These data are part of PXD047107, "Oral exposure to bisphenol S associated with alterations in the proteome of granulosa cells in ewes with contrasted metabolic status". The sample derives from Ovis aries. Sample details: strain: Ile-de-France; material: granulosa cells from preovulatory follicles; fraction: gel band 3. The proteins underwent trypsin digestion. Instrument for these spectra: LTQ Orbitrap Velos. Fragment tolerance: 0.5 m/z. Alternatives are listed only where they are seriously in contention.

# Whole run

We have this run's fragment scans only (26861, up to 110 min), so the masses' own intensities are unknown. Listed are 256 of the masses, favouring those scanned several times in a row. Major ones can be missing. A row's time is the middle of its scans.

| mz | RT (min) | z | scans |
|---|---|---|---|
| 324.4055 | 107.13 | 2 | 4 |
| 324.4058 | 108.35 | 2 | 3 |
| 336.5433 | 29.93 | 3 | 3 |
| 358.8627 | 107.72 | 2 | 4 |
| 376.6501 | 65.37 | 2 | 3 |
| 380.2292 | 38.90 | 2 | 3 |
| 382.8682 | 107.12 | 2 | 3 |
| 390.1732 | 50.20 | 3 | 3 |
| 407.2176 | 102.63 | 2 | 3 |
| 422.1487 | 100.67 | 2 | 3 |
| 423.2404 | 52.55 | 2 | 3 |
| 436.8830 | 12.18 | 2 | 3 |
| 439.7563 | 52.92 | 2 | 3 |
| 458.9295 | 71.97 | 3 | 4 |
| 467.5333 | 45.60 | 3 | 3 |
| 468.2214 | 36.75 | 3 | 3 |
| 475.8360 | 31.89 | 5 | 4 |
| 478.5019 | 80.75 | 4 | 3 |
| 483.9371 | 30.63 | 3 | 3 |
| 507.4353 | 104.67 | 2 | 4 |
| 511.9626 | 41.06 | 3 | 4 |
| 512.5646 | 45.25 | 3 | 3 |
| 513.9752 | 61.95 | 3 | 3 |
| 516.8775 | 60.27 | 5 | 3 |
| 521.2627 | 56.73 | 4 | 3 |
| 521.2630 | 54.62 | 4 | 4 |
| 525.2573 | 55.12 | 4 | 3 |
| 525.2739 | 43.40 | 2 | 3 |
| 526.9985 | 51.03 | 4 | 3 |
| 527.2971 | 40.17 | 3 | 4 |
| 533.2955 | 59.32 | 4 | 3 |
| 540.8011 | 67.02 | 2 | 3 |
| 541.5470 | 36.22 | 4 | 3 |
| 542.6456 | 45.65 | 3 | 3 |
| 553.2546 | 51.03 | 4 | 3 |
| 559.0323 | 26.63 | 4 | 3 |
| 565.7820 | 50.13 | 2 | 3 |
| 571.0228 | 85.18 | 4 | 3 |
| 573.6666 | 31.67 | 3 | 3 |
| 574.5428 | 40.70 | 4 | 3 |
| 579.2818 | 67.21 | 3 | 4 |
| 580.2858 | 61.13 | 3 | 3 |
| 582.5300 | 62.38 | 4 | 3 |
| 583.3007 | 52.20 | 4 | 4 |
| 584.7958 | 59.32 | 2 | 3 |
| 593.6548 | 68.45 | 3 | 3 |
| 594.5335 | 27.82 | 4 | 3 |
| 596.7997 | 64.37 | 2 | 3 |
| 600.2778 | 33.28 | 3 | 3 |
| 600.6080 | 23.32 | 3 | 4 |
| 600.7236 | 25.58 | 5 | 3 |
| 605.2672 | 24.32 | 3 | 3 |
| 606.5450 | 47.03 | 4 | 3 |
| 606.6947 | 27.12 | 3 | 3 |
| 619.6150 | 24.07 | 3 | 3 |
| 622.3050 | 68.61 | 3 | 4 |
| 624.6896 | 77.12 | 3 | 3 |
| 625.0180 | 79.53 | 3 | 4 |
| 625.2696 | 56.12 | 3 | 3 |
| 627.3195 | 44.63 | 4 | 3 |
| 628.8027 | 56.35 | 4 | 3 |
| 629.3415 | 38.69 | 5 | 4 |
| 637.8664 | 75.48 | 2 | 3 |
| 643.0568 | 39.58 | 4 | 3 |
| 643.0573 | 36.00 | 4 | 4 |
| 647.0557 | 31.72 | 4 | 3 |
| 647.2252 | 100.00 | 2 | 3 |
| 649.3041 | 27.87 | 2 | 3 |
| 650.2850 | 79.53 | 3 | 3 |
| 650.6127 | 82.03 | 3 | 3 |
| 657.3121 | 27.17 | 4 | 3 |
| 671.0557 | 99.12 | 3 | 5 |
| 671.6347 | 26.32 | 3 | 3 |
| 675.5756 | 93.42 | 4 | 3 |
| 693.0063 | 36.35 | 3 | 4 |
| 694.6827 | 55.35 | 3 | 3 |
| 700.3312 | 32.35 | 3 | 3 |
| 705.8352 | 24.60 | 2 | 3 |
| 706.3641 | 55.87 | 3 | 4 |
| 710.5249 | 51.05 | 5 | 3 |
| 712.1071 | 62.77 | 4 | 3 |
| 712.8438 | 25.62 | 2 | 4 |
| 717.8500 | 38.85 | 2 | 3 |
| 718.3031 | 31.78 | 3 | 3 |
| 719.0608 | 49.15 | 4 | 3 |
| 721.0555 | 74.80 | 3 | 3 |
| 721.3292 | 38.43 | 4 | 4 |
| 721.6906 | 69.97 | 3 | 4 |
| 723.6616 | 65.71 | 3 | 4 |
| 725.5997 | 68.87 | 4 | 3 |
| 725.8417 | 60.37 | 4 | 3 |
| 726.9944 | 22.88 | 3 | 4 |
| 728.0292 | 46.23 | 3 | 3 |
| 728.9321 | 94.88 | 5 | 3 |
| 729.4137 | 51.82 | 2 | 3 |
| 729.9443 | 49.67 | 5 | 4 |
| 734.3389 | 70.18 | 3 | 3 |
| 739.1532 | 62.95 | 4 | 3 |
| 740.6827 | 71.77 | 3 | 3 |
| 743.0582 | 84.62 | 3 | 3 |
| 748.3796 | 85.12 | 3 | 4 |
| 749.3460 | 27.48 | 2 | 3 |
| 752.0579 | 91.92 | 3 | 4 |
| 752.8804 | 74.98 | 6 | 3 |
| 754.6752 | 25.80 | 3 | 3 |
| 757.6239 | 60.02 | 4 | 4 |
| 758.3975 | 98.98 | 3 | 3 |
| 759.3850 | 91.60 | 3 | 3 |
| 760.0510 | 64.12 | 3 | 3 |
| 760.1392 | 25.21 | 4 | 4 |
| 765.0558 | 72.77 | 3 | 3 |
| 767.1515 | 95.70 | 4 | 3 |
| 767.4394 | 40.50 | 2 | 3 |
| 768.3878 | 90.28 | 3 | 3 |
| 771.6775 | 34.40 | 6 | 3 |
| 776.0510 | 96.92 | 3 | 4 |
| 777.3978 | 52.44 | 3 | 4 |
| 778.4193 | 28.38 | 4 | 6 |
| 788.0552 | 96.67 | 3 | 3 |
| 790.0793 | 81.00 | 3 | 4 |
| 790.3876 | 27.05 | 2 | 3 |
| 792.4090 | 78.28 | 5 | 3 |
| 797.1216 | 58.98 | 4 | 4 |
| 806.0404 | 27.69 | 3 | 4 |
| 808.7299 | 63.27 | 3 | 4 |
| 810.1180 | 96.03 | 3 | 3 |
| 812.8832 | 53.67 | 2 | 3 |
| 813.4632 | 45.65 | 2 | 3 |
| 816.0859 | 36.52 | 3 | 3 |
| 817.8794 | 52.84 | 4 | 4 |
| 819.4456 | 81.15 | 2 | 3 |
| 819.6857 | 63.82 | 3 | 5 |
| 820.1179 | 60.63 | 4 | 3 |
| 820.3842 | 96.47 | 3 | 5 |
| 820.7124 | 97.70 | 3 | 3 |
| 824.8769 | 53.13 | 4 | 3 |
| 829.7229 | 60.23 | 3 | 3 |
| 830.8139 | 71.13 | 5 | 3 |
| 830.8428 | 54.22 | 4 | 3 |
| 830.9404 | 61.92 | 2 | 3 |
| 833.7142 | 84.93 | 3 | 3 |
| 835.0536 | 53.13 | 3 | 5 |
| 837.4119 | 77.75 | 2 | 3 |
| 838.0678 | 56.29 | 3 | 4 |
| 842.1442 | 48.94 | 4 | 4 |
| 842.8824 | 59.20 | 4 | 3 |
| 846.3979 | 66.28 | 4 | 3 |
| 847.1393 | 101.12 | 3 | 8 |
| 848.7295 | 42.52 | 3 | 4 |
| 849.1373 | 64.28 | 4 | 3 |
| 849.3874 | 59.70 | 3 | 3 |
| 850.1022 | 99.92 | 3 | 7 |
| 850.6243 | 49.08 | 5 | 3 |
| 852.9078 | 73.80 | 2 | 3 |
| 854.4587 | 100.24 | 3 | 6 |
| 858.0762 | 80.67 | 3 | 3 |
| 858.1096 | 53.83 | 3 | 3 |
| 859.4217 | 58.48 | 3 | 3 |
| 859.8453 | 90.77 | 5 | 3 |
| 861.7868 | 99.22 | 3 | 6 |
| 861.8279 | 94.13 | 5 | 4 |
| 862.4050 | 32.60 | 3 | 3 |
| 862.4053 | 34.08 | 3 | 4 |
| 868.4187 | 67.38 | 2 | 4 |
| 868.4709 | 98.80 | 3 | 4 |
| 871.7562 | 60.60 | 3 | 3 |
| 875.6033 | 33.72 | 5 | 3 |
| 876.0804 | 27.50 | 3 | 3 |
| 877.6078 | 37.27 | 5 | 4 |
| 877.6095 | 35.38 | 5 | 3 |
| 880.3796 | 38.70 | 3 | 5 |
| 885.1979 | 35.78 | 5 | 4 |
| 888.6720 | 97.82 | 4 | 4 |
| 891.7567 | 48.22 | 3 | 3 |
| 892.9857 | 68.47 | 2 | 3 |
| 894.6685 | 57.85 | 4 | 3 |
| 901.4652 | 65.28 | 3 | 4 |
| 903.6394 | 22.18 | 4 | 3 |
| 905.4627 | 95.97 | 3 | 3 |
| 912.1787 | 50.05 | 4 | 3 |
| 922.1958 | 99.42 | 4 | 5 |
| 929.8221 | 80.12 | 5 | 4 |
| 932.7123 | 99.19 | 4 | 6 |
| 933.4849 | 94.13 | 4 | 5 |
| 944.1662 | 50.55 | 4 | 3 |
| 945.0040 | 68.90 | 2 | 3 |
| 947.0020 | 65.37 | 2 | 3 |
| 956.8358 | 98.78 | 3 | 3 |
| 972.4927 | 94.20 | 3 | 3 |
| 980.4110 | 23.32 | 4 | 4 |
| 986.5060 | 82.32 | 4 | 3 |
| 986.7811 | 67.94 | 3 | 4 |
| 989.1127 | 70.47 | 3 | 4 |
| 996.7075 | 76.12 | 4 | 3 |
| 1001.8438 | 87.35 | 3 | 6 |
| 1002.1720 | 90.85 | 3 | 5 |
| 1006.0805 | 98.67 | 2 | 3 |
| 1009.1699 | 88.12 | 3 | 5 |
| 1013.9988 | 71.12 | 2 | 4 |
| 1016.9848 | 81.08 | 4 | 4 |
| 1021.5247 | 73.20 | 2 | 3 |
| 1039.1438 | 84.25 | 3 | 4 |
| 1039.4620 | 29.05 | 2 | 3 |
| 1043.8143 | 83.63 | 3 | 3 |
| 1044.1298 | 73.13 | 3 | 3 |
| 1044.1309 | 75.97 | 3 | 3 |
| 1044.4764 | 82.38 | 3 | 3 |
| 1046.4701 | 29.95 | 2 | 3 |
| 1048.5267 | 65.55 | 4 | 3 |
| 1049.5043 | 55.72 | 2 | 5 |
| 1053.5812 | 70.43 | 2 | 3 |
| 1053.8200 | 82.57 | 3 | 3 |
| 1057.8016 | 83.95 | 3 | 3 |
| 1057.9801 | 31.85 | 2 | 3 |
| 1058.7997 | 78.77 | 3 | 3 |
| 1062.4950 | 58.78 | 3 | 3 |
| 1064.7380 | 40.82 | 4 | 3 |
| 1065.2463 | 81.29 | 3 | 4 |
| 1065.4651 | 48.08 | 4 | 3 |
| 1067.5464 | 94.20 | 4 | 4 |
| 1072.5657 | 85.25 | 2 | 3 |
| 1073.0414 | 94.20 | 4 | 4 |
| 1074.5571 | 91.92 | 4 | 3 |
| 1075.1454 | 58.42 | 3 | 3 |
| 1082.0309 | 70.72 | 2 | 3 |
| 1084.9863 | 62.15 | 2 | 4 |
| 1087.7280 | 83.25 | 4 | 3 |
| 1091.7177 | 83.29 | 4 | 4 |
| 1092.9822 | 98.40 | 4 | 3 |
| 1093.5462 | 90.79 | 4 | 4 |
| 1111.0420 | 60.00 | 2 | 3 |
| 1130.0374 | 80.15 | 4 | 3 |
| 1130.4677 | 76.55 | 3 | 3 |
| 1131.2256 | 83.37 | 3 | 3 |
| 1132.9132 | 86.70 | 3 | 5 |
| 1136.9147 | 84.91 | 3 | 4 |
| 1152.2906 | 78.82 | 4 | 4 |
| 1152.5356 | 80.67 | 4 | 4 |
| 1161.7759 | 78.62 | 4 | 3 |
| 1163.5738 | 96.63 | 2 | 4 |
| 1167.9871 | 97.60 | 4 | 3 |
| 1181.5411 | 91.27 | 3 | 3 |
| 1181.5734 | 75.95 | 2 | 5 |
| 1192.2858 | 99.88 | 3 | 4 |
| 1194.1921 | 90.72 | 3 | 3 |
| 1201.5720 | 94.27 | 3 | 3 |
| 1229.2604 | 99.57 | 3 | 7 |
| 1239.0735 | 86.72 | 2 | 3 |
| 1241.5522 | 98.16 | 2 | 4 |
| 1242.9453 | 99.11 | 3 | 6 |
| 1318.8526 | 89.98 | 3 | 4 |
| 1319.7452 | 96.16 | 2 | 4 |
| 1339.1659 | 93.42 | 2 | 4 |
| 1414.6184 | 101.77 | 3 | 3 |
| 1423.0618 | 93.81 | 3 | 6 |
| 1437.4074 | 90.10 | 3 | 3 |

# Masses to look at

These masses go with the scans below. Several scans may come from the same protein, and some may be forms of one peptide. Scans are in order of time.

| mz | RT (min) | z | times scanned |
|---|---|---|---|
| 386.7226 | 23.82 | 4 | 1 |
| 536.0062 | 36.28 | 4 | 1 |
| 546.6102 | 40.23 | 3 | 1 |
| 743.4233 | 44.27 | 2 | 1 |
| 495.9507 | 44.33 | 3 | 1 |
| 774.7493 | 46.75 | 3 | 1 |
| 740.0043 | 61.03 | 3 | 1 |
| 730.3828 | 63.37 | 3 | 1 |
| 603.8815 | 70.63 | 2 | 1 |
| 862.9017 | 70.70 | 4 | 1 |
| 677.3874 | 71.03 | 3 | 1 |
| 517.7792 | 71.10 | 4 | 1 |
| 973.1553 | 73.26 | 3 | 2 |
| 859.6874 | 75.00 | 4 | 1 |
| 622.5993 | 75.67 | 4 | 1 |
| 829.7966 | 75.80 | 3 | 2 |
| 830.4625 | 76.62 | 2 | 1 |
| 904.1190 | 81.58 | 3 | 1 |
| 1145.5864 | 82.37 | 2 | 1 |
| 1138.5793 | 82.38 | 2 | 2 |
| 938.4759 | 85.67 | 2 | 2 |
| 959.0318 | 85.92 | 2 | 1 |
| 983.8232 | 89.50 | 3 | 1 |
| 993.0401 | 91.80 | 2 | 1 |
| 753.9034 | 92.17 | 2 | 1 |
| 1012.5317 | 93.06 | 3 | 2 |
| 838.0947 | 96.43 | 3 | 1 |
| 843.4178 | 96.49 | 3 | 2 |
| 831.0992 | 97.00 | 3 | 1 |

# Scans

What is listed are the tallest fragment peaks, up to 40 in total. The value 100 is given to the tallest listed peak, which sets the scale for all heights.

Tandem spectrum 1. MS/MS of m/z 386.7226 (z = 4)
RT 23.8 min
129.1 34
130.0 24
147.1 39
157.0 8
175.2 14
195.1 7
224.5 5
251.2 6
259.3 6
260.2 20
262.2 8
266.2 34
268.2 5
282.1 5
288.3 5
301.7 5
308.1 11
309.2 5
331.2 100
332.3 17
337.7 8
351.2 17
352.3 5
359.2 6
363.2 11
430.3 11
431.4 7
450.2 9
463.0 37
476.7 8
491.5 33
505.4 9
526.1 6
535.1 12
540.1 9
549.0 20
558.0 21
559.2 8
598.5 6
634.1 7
Possible identities: {"AGHLPSGPRPGSVAIK": "secure, 99%"}
Fragment matches:
b2	129.1
y1	147.1
y5++	259.3
y2	260.2
b3	266.2
b6++	282.1
y3	331.2
b8++	359.2
y4	430.3
y9++	463.0
y10++	491.5
b11-H2O++	505.4
y11++	535.1
b12-H2O++	549.0
b12++	558.0

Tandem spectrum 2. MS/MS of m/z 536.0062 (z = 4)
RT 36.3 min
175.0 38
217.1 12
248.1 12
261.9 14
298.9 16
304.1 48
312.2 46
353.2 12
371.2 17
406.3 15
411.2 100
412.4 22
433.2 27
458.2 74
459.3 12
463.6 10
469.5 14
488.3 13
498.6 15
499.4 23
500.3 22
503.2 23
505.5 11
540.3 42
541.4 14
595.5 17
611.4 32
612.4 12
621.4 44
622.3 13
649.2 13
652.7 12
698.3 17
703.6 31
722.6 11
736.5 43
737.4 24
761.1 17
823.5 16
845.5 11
Possible identities: {"RFPGYDSESKEFSAEVHR": "secure, 99%"}
Fragment matches:
y1	175.0
b2	304.1
y2	312.2
y3	411.2
b4	458.2
b4 isotope	459.3
y12+++	469.5
y4	540.3
y4 isotope	541.4
y10++	595.5
y5	611.4
y5 isotope	612.4
b5	621.4
b5 isotope	622.3
b11++	649.2
y6	698.3
y12++	703.6
b12++	722.6
b6	736.5
b6 isotope	737.4
y13++	761.1
b7	823.5
y7	845.5

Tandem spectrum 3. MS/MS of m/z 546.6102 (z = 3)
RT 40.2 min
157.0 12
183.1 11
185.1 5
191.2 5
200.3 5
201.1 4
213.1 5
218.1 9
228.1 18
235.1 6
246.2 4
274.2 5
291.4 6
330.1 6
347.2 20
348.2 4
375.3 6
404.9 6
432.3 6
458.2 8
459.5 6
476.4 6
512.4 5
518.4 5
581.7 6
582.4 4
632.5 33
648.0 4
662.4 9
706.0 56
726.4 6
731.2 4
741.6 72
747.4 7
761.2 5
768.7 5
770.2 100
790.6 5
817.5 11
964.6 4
Possible identities: {"VGAFTVVC[Propionamide]KDAEEAK": "probable, 85%"}
Fragment matches:
b2	157.0
y2	218.1
b3	228.1
y5++	274.2
y3-NH3	330.1
y3	347.2
b4	375.3
y11++	632.5
y6	662.4
y12++	706.0
y13++	741.6
y14++	770.2
y7	790.6
y8	964.6

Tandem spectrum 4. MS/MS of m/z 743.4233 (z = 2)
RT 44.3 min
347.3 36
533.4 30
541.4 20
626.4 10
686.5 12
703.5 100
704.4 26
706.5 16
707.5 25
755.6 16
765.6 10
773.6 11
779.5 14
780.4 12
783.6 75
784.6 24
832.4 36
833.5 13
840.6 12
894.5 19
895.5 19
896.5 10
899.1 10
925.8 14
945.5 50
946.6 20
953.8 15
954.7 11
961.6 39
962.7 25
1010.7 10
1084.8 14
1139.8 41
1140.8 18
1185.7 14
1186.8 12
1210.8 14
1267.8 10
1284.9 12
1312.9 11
Possible identities: {"LAVTRLEGIGEATR": "secure, 99%"}
Fragment matches:
y3	347.3
y5	533.4
b5	541.4
y7	703.5
y7 isotope	704.4
a7	755.6
b7-H2O	765.6
b7	783.6
b7 isotope	784.6
y8	832.4
y8 isotope	833.5
b8	840.6
y9	945.5
y9 isotope	946.6
b9	953.8
b9 isotope	954.7
b10	1010.7
b11	1139.8
b11 isotope	1140.8
y11-NH3	1185.7
y11-NH3 isotope	1186.8
b12	1210.8

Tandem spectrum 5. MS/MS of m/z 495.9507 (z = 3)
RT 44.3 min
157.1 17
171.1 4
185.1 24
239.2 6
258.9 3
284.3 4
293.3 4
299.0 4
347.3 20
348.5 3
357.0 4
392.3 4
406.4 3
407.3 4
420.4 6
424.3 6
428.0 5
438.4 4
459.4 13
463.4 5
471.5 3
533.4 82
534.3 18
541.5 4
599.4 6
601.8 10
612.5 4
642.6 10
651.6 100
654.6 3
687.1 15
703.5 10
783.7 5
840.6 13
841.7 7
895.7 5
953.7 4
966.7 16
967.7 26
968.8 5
The same neutral mass as scan 4, at another charge and at about the same time. Recurring here: scan 4's b5, b7, b8, b9, y3, y5 and y7.
Possible identities: {"LAVTRLEGIGEATR": "secure, 99%"}
Fragment matches:
y1-H2O or a2	157.1
b2	185.1
b3	284.3
y3	347.3
b7++	392.3
y4-NH3	459.4
y5	533.4
y5 isotope	534.3
b5	541.5
y11++	601.8
y12-H2O++	642.6
y12++	651.6
b6	654.6
y13++	687.1
y7	703.5
b7	783.7
b8	840.6
b8 isotope	841.7
b9	953.7

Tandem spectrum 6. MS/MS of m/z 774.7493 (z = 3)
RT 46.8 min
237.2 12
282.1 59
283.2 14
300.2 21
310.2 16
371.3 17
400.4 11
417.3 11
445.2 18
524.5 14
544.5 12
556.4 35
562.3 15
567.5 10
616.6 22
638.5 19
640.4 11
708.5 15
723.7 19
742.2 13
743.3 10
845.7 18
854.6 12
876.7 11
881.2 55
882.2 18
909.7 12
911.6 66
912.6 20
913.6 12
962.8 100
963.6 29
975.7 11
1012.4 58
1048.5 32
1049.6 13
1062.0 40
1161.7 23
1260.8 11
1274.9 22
Possible identities: {"VTVVYAEDGKVLHGSTVASVYK": "secure, 99%"}
Fragment matches:
b3	300.2
y2	310.2
a4	371.3
b5	562.3
y5	567.5
y14++	723.7
y16++	845.7
y8	854.6
y17++	881.2
y9	911.6
y9 isotope	912.6
y18++	962.8
y19++	1012.4
y10	1048.5
y10 isotope	1049.6
y20++	1062.0
y11 or b11	1161.7
y12	1260.8
b12	1274.9

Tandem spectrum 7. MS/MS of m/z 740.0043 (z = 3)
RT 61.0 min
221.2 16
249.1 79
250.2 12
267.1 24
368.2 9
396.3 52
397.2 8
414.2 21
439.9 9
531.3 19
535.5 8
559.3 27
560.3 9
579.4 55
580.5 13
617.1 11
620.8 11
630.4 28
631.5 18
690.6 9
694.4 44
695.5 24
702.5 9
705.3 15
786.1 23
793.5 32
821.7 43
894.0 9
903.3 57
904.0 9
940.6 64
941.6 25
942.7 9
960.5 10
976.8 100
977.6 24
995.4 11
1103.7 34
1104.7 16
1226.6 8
Possible identities: {"EHFYATNDHYFVDQYLR": "secure, 99%"}
Fragment matches:
b2	267.1
b3-H2O	396.3
b3-H2O isotope	397.2
b3	414.2
b4-H2O	559.3
b4-H2O isotope	560.3
y4	579.4
y4 isotope	580.5
y9++	620.8
y5	694.4
y5 isotope	695.5
y12++	786.1
y6	793.5
y13++	821.7
y14-H2O++	894.0
y14++	903.3
y7	940.6
y7 isotope	941.6
b8-H2O	960.5
y15++	976.8
y8	1103.7
y8 isotope	1104.7

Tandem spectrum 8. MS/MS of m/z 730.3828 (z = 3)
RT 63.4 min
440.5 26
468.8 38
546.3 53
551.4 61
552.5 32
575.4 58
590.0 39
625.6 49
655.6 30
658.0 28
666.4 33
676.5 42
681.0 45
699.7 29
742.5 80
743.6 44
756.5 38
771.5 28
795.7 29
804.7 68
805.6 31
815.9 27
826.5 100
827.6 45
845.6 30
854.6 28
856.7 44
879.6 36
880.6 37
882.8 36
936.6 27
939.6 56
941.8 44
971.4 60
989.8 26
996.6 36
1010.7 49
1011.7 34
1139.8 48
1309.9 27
Possible identities: {"LRFEPVHGLEAIC[Carbamidomethyl]DKFTR picked at isotope +1": "secure, 99%"}
Fragment matches:
b7++	440.5
b8++	468.8
b4	546.3
y4	551.4
b10++	590.0
b11++	625.6
y11++	655.6
y5	666.4
b6	742.5
b6 isotope	743.6
y6	826.5
y6 isotope	827.6
b7	879.6
b8	936.6
y7	939.6
y8	1010.7
y8 isotope	1011.7
y9	1139.8
y11	1309.9

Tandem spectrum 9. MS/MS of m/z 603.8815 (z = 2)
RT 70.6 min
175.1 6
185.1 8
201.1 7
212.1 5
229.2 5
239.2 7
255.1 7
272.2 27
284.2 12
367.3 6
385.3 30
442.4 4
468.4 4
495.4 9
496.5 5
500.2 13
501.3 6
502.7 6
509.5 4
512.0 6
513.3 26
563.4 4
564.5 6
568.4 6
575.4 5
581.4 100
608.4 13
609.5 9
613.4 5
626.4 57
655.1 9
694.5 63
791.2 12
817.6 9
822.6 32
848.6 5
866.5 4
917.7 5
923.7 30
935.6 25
Possible identities: {"ALVTQLPVLPR": "secure, 99%"}
Fragment matches:
y1	175.1
b2	185.1
y2-NH3	255.1
y2	272.2
b3	284.2
y3 or b4	385.3
b5-H2O	495.4
y9++	512.0
b5	513.3
y5-H2O	563.4
y10++	568.4
y5	581.4
b6-H2O	608.4
b6	626.4
y6	694.5
y7	822.6
b9-H2O	917.7
y8	923.7
b9	935.6

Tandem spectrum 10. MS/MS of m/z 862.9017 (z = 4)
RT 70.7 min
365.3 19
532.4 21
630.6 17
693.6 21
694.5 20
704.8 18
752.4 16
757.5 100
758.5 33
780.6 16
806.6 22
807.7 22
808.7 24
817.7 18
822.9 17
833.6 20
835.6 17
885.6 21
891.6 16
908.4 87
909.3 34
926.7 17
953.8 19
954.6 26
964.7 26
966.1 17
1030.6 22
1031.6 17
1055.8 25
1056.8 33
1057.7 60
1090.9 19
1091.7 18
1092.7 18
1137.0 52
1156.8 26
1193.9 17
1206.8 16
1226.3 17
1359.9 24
Possible identities: {"EGSSHNWQHITDQIGMFC[Carbamidomethyl]YTGLKPEQVER picked at isotope +1": "probable, 85%"}
Fragment matches:
b9++	532.4
y6	757.5
y6 isotope	758.5
b14-H2O++	808.7
b14++ or b21+++	817.7
y7	885.6
y15++	908.4
b8	926.7
y16++	964.7
y9	1055.8
y19++	1137.0
y10	1156.8

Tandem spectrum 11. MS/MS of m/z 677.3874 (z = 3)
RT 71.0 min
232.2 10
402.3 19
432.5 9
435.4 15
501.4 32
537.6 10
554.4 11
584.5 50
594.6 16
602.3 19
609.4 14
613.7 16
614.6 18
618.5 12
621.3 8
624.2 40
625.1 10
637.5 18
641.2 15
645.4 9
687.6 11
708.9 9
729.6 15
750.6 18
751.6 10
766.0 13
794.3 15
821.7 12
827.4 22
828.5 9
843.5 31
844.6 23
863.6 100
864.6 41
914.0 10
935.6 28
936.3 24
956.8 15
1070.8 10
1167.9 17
Possible identities: {"TIRHELLPNLNDLVAVGR": "secure, 99%"}
Fragment matches:
y2	232.2
y4	402.3
b7++	432.5
y5	501.4
y15+++	554.4
y11++	584.5
b10++	594.6
y6	614.6
b5	637.5
y12++	641.2
b12++	708.9
y7	729.6
b6	750.6
b6 isotope	751.6
y15-H2O++	821.7
y8	843.5
b7	863.6
b7 isotope	864.6
y9	956.8
y10	1070.8
y11	1167.9

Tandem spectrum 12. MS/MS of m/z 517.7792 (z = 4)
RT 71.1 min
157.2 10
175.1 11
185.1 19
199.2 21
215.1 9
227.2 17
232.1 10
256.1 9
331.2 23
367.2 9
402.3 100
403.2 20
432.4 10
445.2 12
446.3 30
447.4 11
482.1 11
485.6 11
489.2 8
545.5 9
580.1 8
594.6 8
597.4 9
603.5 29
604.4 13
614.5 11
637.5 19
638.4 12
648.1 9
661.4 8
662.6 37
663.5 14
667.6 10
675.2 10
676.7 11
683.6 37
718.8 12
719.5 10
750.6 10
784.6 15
Against scan 11, this peptide measures about 37.95 Da heavier. Recurring here: that scan's b5, b6, b7++, y2, y4 and y6. Moved by the same mass, divided by the ion's charge: that scan's y11++ to 603.5.
Possible identities: {"TIRHELLPNLNDLVAVGR + a calcium ion in place of two protons (+37.947 Da) (site open)": "probable, 90%"}
Fragment matches:
y1-H2O	157.2
y1	175.1
b2	215.1
y2	232.1
y3	331.2
y4	402.3
y4 isotope	403.2
b7++	432.4
y6-NH3	597.4
y11++	603.5
y6	614.5
b5	637.5
b12-H2O++	718.8
b6	750.6
b13++	784.6

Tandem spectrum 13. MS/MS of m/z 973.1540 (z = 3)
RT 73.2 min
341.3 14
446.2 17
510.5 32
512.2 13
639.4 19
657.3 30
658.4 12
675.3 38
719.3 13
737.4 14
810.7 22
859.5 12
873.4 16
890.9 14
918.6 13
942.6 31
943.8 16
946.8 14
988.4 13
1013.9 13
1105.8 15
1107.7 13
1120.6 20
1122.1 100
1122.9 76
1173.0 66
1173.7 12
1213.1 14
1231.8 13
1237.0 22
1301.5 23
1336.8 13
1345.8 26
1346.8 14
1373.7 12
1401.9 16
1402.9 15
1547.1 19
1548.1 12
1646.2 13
Possible identities: {"STQEQTPQIC[Carbamidomethyl]VVGSGPAGFYTAQHLLK": "secure, 99%"}
Fragment matches:
b4	446.2
y4	510.5
b6-H2O	657.3
b6	675.3
y7	810.7
y17++	873.4
y9	1120.6
y21++	1122.1
y22++	1173.0
y11-NH3	1231.8
y23++	1237.0
y24++	1301.5
y12	1345.8
y12 isotope	1346.8
y15	1547.1
y15 isotope	1548.1
y16	1646.2

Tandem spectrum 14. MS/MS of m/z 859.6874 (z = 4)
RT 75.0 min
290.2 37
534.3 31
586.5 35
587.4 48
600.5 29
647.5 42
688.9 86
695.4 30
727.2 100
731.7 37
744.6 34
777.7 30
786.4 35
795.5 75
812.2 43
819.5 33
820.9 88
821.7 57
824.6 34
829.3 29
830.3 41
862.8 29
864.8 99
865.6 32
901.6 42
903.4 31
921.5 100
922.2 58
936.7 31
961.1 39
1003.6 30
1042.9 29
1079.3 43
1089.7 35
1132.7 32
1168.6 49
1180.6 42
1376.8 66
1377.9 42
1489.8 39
Possible identities: unassigned

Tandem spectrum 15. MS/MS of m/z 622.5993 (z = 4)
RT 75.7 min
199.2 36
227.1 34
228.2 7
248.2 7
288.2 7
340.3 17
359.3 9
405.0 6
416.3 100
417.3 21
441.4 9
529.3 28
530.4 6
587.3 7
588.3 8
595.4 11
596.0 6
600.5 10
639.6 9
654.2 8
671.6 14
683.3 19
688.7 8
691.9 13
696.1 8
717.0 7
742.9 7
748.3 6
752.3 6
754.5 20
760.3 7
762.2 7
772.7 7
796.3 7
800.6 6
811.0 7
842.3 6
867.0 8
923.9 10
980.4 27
Possible identities: {"ILLTPPDHLEKTDITEAALGALR": "probable, 90%"}
Fragment matches:
a2	199.2
b2	227.1
y2	288.2
b3	340.3
y3	359.3
y4	416.3
y4 isotope	417.3
b4	441.4
y5	529.3
y5 isotope	530.4
y6	600.5
y19+++	683.3
y21+++	754.5
y8	800.6
b18++	980.4

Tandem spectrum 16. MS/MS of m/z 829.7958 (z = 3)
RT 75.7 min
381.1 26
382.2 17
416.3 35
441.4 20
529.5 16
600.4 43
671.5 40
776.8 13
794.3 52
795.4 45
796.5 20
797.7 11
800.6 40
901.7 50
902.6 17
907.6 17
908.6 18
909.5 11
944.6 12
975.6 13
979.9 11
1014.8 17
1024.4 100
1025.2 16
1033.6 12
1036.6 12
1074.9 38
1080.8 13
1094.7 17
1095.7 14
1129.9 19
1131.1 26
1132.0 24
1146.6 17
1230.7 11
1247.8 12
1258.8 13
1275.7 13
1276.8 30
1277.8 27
Same neutral mass as scan 15, at another charge and at about the same time. The peaks in common include that scan's b4, y4, y5, y6 and y8.
Possible identities: {"ILLTPPDHLEKTDITEAALGALR": "secure, 99%"}
Fragment matches:
y4	416.3
b4	441.4
y5	529.5
y6	600.4
y7	671.5
b14++	794.3
y8	800.6
y9	901.7
y9 isotope	902.6
b17++	944.6
y18++	975.6
y10	1014.8
y19++	1024.4
b19++	1036.6
y20++	1074.9
y11 or b10	1129.9
y21++	1131.1
y12	1230.7

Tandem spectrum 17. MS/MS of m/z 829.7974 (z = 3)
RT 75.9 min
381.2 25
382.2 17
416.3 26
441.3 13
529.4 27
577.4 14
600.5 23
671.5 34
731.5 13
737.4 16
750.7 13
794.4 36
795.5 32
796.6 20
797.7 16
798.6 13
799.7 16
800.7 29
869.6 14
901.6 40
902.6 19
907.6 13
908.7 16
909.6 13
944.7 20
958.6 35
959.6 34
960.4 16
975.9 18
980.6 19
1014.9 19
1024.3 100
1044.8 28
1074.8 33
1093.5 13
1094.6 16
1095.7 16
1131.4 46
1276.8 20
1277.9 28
Same neutral mass as scan 15, in a different charge state and at about the same time. Shared peaks include that scan's b4, y4, y5, y6 and y8.
Possible identities: {"ILLTPPDHLEKTDITEAALGALR": "secure, 99%"}
Fragment matches:
y4	416.3
b4	441.3
y5	529.4
y6	600.5
y7	671.5
b13++	737.4
b14++	794.4
y8	800.7
y16++ or b8-H2O	869.6
y9	901.6
y9 isotope	902.6
b17++	944.7
y18++	975.9
y19++	1024.3
y20++	1074.8
y21++	1131.4

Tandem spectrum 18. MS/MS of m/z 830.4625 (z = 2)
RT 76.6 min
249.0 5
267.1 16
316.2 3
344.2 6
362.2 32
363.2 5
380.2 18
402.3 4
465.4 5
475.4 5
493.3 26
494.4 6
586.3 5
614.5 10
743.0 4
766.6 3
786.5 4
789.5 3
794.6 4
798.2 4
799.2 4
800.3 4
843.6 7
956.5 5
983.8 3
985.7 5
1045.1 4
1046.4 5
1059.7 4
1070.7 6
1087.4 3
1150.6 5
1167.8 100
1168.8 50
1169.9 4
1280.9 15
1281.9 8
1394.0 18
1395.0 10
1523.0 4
Relative to scan 11, the neutral mass is about 370.23 Da lighter. Recurring here: that scan's y4, y6, y8, y9, y10 and y11. Moved by the same mass: that scan's b5 to 267.1 (b2 here), b6 to 380.2 (b3 here), b7 to 493.3 (b4 here).
Possible identities: {"HELLPNLNDLVAVGR": "secure, 99%"}
Fragment matches:
b2-H2O	249.0
b2	267.1
b3-H2O	362.2
b3-H2O isotope	363.2
b3	380.2
y4	402.3
a4	465.4
b4-H2O	475.4
b4	493.3
b4 isotope	494.4
y6	614.5
a7	789.5
y8	843.6
y9	956.5
y10	1070.7
y11-NH3	1150.6
y11	1167.8
y11 isotope	1168.8
y12	1280.9
y12 isotope	1281.9
y13	1394.0
y13 isotope	1395.0
y14	1523.0

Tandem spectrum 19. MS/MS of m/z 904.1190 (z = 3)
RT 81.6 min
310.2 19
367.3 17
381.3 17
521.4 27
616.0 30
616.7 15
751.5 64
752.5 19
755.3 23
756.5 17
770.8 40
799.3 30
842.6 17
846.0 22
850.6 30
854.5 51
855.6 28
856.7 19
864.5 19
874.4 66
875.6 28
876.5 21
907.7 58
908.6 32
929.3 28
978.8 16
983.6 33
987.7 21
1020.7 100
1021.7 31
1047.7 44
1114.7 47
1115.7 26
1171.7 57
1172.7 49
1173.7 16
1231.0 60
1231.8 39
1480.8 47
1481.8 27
Possible identities: {"SSWWAHVEMGPPDPILGVTEAFKR": "probable, 90%"}
Fragment matches:
y4	521.4
y11++	616.0
y6	751.5
y6 isotope	752.5
y14++	770.8
y15++	799.3
b15++	846.0
y7	850.6
b7	854.5
b7 isotope	855.6
y16++	864.5
y8	907.7
y8 isotope	908.6
y17++	929.3
y18++	978.8
b8	983.6
y9	1020.7
y9 isotope	1021.7
b9	1114.7
b9 isotope	1115.7
b10	1171.7
b10 isotope	1172.7
y11	1231.0
y11 isotope	1231.8
b13	1480.8
b13 isotope	1481.8

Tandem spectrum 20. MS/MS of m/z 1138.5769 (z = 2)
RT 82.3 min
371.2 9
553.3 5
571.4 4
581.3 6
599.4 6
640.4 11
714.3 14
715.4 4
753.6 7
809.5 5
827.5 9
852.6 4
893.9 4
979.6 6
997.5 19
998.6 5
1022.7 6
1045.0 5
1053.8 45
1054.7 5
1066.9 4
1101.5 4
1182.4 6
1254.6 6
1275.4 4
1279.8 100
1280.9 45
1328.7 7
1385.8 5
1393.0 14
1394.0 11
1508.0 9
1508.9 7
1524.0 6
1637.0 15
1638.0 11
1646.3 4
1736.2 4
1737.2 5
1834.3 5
Possible identities: {"AVPTGDVEDLPC[Carbamidomethyl]GLVLSSVGYK": "secure, 99%"}
Fragment matches:
y5	553.3
y6 or b7	640.4
y7	753.6
y8	852.6
b10-H2O	979.6
b10	997.5
b10 isotope	998.6
y10	1022.7
y20++	1053.8
b12	1254.6
y12	1279.8
y12 isotope	1280.9
y13	1393.0
y13 isotope	1394.0
y14	1508.0
y14 isotope	1508.9
b15	1524.0
y15 or b16	1637.0
y16	1736.2
y16 isotope	1737.2

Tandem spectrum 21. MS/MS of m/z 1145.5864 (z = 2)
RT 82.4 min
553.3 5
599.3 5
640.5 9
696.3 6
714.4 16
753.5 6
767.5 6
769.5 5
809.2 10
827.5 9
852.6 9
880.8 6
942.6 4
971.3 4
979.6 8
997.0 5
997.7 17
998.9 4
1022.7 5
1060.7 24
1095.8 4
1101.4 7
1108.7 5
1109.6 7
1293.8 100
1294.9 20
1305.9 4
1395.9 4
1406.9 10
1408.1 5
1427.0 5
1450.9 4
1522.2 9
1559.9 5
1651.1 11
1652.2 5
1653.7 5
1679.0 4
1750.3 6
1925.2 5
Relative to scan 20, the neutral mass is about 14.02 Da heavier. Recurring here: scan 20's b10, y7, y8 and y10. Shifted by that mass, divided by the ion's charge: that scan's y12 to 1293.8, y13 to 1406.9, y20++ to 1060.7.
Possible identities: {"AVPTGDVEDLPC[Propionamide]GLVLSSVGYK": "probable, 85%"}
Fragment matches:
y6 or b7	640.5
y7	753.5
b8	769.5
y8	852.6
b10-H2O	979.6
b10	997.7
y10	1022.7
y20++	1060.7
y21-H2O++	1101.4
y12	1293.8
y12 isotope	1294.9
y13	1406.9
y15 or b16	1651.1

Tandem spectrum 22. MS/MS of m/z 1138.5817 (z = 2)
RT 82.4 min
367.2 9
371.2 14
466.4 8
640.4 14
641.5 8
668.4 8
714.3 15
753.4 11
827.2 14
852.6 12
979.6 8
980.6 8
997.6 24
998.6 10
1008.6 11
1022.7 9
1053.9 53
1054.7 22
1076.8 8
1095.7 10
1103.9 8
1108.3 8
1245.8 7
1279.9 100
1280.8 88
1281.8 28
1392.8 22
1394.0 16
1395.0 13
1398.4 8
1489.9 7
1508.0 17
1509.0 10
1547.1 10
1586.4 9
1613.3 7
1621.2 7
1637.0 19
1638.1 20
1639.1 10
The same precursor as scan 20 and at about the same time. The peaks in common include scan 20's b10, y7, y8, y10, y12, y13, y14 and y20++.
Possible identities: {"AVPTGDVEDLPC[Carbamidomethyl]GLVLSSVGYK": "secure, 99%"}
Fragment matches:
y3	367.2
y4	466.4
y6 or b7	640.4
y7	753.4
y8	852.6
b10-H2O	979.6
b10	997.6
b10 isotope	998.6
y10	1022.7
y20++	1053.9
b11-H2O	1076.8
y12	1279.9
y12 isotope	1280.8
y13	1392.8
y13 isotope	1394.0
y14-H2O	1489.9
y14	1508.0
y14 isotope	1509.0
y15 or b16	1637.0

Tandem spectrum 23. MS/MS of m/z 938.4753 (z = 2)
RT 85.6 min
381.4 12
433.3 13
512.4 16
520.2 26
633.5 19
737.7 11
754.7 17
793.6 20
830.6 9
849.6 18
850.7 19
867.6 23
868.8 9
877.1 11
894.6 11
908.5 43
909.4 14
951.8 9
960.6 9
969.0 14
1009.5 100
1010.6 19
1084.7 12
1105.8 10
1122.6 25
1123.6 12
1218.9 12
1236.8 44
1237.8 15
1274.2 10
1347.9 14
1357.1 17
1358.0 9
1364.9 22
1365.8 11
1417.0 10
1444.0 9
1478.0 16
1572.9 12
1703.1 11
Possible identities: {"ALTLLQNITDC[Carbamidomethyl]LSEER": "secure, 99%"}
Fragment matches:
b4-H2O	381.4
y3	433.3
b5	512.4
y4	520.2
y5	633.5
b7-NH3	737.7
b7	754.7
y6	793.6
b8-H2O	849.6
b8-NH3	850.7
b8	867.6
b8 isotope	868.8
y7	908.5
y7 isotope	909.4
b9-NH3	951.8
b9	969.0
y8	1009.5
y8 isotope	1010.6
y9	1122.6
y9 isotope	1123.6
y10	1236.8
y10 isotope	1237.8
y11-NH3	1347.9
b12	1357.1
b12 isotope	1358.0
y11	1364.9
y11 isotope	1365.8
b13	1444.0
y12	1478.0
b14	1572.9

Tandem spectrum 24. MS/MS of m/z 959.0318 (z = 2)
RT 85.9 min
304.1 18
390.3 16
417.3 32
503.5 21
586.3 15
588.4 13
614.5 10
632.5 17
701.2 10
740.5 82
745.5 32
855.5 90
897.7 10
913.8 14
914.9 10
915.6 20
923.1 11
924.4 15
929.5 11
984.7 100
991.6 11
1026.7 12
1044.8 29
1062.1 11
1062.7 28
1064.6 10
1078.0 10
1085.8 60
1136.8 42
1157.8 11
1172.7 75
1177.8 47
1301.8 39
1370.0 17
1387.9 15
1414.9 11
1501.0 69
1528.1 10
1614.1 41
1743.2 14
Possible identities: {"LLYLLESTEDPIIIER": "secure, 99%"}
Fragment matches:
y2	304.1
b3	390.3
y3	417.3
b4	503.5
a5	588.4
y6	740.5
b6	745.5
y7	855.5
b8-H2O	915.6
y8	984.7
b9-H2O	1044.8
b9	1062.7
y9	1085.8
y10	1172.7
b10	1177.8
y11	1301.8
b12-H2O	1370.0
b12	1387.9
y12	1414.9
b13	1501.0
y13	1528.1
b14	1614.1
b15	1743.2

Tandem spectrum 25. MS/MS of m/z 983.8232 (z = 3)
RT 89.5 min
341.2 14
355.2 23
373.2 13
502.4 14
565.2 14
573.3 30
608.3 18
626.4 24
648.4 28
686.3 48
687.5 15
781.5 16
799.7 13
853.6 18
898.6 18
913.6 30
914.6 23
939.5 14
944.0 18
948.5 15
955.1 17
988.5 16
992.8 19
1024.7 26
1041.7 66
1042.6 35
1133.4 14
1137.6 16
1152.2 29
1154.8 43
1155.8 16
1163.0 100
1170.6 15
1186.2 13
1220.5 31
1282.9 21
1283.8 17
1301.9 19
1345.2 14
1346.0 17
Possible identities: {"IFSYDPENPPGSEVLQIQNILAEEPK with a sodium ion in place of a proton (+21.982 Da); the site is not settled": "probable, 90%"}
Fragment matches:
y3-H2O	355.2
y3	373.2
y4	502.4
y5	573.3
b5-H2O	608.3
b5	626.4
y6	686.3
y6 isotope	687.5
y7-H2O	781.5
y7	799.7
b16++	898.6
y8	913.6
y17++	944.0
b8-H2O	948.5
b17++	955.1
y18++	992.8
y9	1041.7
y9 isotope	1042.6
y10-NH3	1137.6
y10	1154.8
y10 isotope	1155.8
y21++	1163.0
y22++	1220.5
y11	1282.9
y11 isotope	1283.8
y23++	1301.9

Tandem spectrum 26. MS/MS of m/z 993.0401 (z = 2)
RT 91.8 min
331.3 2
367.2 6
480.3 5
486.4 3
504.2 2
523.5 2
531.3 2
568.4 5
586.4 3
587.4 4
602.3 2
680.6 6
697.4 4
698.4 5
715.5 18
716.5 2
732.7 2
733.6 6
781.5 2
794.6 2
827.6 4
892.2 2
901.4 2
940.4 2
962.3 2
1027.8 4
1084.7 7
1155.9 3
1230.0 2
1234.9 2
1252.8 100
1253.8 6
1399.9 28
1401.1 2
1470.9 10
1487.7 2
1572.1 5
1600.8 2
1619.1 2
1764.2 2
Possible identities: {"LATQTAFPAGSLFSLLYGK": "secure, 99%"}
Fragment matches:
y3	367.2
y4	480.3
b6-H2O	568.4
b6	586.4
y6	680.6
b7-H2O	715.5
b7	733.6
y7	827.6
y17-H2O++	892.2
y10	1084.7
y11	1155.9
y12-H2O	1234.9
y12	1252.8
y12 isotope	1253.8
y13	1399.9
y13 isotope	1401.1
y14	1470.9
y15	1572.1
b16	1619.1

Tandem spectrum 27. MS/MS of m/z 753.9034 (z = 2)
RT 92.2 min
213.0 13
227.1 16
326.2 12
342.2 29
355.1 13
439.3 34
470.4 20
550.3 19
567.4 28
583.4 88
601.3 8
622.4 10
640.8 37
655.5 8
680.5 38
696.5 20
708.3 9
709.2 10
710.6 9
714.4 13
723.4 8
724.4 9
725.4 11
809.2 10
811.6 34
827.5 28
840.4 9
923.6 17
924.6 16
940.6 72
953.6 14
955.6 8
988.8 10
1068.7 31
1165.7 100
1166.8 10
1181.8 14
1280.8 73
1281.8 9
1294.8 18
Possible identities: {"LLDPQEMLQLLGH": "secure, 99%"}
Fragment matches:
y2	213.0
b2	227.1
y3	326.2
b3	342.2
b4 or y4	439.3
b5-NH3 or y5-NH3	550.3
y5 or b5	567.4
y10++	583.4
y11++	640.8
y6	680.5
b6	696.5
y7	811.6
b7	827.5
b8-NH3 or y8-NH3	923.6
y8	940.6
y9	1068.7
y10	1165.7
y10 isotope	1166.8
b10	1181.8
y11	1280.8
y11 isotope	1281.8
b11	1294.8

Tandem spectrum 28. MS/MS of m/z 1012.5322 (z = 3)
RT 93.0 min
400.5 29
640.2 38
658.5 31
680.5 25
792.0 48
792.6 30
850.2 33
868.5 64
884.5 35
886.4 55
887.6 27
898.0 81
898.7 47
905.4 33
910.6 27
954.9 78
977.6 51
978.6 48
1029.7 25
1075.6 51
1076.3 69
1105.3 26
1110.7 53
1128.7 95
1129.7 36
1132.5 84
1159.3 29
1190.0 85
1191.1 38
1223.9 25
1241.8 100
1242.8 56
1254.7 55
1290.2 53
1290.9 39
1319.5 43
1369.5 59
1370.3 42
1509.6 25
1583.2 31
Possible identities: {"GIETGAEDLEILPN[Deamidated]GLAFFSAGLRYPGVK": "favoured, 80%"}
Fragment matches:
y4	400.5
b7	658.5
y15++	792.0
b9-H2O	868.5
b9	886.4
b9 isotope	887.6
y17++	898.0
y18++	954.9
y10-H2O or b20-H2O++	1029.7
y20++	1075.6
b11	1128.7
b11 isotope	1129.7
y21++	1132.5
b23++	1159.3
y22++	1190.0
b12-H2O	1223.9
b12	1241.8
b12 isotope	1242.8
y23++	1254.7
y15	1583.2

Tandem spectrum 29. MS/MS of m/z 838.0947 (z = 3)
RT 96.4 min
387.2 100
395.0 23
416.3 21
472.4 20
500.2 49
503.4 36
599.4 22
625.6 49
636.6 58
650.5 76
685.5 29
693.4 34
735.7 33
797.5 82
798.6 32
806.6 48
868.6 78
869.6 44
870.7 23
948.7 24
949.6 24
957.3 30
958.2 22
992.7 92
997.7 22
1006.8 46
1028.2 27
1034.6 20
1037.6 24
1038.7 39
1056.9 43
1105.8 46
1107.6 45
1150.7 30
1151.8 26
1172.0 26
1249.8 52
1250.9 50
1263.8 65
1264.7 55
Possible identities: {"GIETGAEDLEILPNGLAFFSAGLR, carrying a sodium ion in place of a proton (+21.982 Da) at an undetermined site": "probable, 90%"}
Fragment matches:
y4	416.3
y5	503.4
y12++	625.6
y6	650.5
y7	797.5
y7 isotope	798.6
y8	868.6
y8 isotope	869.6
y18++	992.7
y19++	1028.2
b10	1037.6
y10	1038.7
y20++	1056.9
b11	1150.7
b11 isotope	1151.8
y22++	1172.0
y12	1249.8
y12 isotope	1250.9
b12	1263.8
b12 isotope	1264.7

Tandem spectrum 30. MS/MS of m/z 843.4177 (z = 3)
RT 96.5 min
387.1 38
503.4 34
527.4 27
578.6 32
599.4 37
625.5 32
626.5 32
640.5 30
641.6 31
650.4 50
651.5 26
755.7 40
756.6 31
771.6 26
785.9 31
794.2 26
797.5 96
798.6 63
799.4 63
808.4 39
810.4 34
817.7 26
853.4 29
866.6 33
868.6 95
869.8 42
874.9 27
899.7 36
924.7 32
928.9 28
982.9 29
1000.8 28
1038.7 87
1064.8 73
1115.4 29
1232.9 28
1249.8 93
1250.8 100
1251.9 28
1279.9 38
Possible identities: {"GIETGAEDLEILPNGLAFFSAGLR plus a potassium ion in place of a proton (+37.956 Da), site not determined": "uncertain, 40%"}
Fragment matches:
y5	503.4
b10++	527.4
y12++	625.5
b12++ or b7-H2O	640.5
y6	650.4
y6 isotope	651.5
y7	797.5
y7 isotope	798.6
b17++	866.6
y8	868.6
y8 isotope	869.8
y18++	1000.8
y10	1038.7
y20++	1064.8
y21++	1115.4
y12	1249.8

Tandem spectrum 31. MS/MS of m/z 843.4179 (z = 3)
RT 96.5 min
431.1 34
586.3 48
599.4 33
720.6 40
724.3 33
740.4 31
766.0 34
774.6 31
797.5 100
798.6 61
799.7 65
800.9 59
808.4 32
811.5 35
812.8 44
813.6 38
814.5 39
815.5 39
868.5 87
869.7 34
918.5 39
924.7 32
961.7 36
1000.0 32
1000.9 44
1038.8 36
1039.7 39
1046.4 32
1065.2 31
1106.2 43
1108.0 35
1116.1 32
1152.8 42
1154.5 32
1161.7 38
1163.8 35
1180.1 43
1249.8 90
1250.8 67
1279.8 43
Possible identities: {"GIETGAEDLEILPNGLAFFSAGLR plus a potassium ion in place of a proton (+37.956 Da), site not determined": "uncertain, 40%"}
Fragment matches:
b15++	774.6
y7	797.5
y7 isotope	798.6
b8	811.5
y8	868.5
y8 isotope	869.7
b9	924.7
y18++	1000.9
y10	1038.8
y11	1152.8
y12	1249.8
y12 isotope	1250.8
b12	1279.8

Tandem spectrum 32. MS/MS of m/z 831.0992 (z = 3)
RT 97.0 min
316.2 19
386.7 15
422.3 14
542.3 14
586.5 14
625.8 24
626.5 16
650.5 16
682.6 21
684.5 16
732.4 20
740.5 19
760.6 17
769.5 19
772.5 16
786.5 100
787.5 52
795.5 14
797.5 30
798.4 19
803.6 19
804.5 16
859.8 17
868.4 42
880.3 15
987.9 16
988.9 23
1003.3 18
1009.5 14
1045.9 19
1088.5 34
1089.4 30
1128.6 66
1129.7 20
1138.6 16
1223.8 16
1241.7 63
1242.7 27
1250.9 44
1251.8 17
Relative to scan 29, this peptide measures about 20.99 Da lighter. Shared peaks include scan 29's y6, y7 and y12++.
Possible identities: {"GIETGAEDLEILPN[Deamidated]GLAFFSAGLR": "probable, 85%"}
Fragment matches:
y12++	625.8
y6	650.5
y13++	682.6
y7	797.5
y7 isotope	798.4
y15++ or b16-H2O++	803.6
y8 or b9-H2O	868.4
b11	1128.6
b11 isotope	1129.7
b12	1241.7
b12 isotope	1242.7
y12	1250.9
y12 isotope	1251.8

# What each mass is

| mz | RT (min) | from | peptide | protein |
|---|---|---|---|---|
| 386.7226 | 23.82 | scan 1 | AGHLPSGPRPGSVAIK | FDXR |
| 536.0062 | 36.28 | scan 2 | RFPGYDSESKEFSAEVHR | Large ribosomal subunit protein uL18 (A0A836ADJ9) |
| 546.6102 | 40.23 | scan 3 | VGAFTVVC[Propionamide]KDAEEAK | GOT2 |
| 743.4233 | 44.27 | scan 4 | LAVTRLEGIGEATR | FDXR |
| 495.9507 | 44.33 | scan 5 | LAVTRLEGIGEATR | FDXR |
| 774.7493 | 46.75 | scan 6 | VTVVYAEDGKVLHGSTVASVYK | PON1 |
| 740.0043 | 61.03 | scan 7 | EHFYATNDHYFVDQYLR | PON1 |
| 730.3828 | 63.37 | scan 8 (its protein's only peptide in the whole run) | LRFEPVHGLEAIC[Carbamidomethyl]DKFTR picked at isotope +1 | Delta(24)-sterol reductase (A0A6P3DYB3) (rests on one peptide) |
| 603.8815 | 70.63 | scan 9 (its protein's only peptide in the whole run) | ALVTQLPVLPR | FAHD2A (rests on one peptide) |
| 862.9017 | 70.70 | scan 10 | EGSSHNWQHITDQIGMFC[Carbamidomethyl]YTGLKPEQVER picked at isotope +1 | GOT2 |
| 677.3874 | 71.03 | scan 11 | TIRHELLPNLNDLVAVGR | PON1 |
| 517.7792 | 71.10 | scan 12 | TIRHELLPNLNDLVAVGR with a calcium ion in place of two protons (+37.947 Da); the site is not settled | PON1 |
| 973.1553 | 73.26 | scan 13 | STQEQTPQIC[Carbamidomethyl]VVGSGPAGFYTAQHLLK | FDXR |
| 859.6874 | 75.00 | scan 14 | unknown | - |
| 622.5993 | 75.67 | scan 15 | ILLTPPDHLEKTDITEAALGALR | FDXR |
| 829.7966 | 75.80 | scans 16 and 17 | ILLTPPDHLEKTDITEAALGALR | FDXR |
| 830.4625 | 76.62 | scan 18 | HELLPNLNDLVAVGR | PON1 |
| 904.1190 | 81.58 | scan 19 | SSWWAHVEMGPPDPILGVTEAFKR | GOT2 |
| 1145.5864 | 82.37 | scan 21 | AVPTGDVEDLPC[Propionamide]GLVLSSVGYK | FDXR |
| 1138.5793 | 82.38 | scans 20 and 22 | AVPTGDVEDLPC[Carbamidomethyl]GLVLSSVGYK | FDXR |
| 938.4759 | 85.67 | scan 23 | ALTLLQNITDC[Carbamidomethyl]LSEER | Armadillo repeat-containing domain-containing protein (A0A836D691) |
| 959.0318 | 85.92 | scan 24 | LLYLLESTEDPIIIER | Armadillo repeat-containing domain-containing protein (A0A836D691) |
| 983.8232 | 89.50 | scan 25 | IFSYDPENPPGSEVLQIQNILAEEPK with a sodium ion in place of a proton (+21.982 Da); the site is not settled | PON1 |
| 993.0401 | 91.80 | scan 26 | LATQTAFPAGSLFSLLYGK | Armadillo repeat-containing domain-containing protein (A0A836D691) |
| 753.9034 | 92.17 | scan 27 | LLDPQEMLQLLGH | FDXR |
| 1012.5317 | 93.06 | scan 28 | GIETGAEDLEILPN[Deamidated]GLAFFSAGLRYPGVK (uncertain) | PON1, if the peptide is right |
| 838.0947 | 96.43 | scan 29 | GIETGAEDLEILPNGLAFFSAGLR with a sodium ion in place of a proton (+21.982 Da); the site is not settled | PON1 |
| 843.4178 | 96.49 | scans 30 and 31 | GIETGAEDLEILPNGLAFFSAGLR with a potassium ion in place of a proton (+37.956 Da); the site is not settled (only a guess) | PON1, if the peptide is right |
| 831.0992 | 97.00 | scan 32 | GIETGAEDLEILPN[Deamidated]GLAFFSAGLR | PON1 |

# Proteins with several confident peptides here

- Scans 1, 4, 5, 13, 15, 16, 17, 20, 21, 22 and 27: 6 peptides of Ferredoxin reductase (FDXR, A0AC11E6Y9). These scans cover residues 33-59, 206-228, 340-375, 439-454 and 491-503 of its 503 residues.
- Scans 3, 10 and 19: 3 peptides of Glutamic-oxaloacetic transaminase 2 (GOT2, A0AC11BLC2). These scans cover residues 30-53, 288-302 and 365-393 of its 430 residues.
- Scans 6, 7, 11, 12, 18, 25, 29 and 32: 6 peptides of Paraoxonase 1 (PON1, A0AC11C892). These scans cover residues 47-70, 158-192 and 291-338 of its 355 residues. Scans 28, 30 and 31 may belong here too.
- Scans 23, 24 and 26: 3 peptides of Armadillo repeat-containing domain-containing protein (JEQ12_015457, A0A836D691). These scans cover residues 66-81, 245-260 and 262-280 of its 307 residues.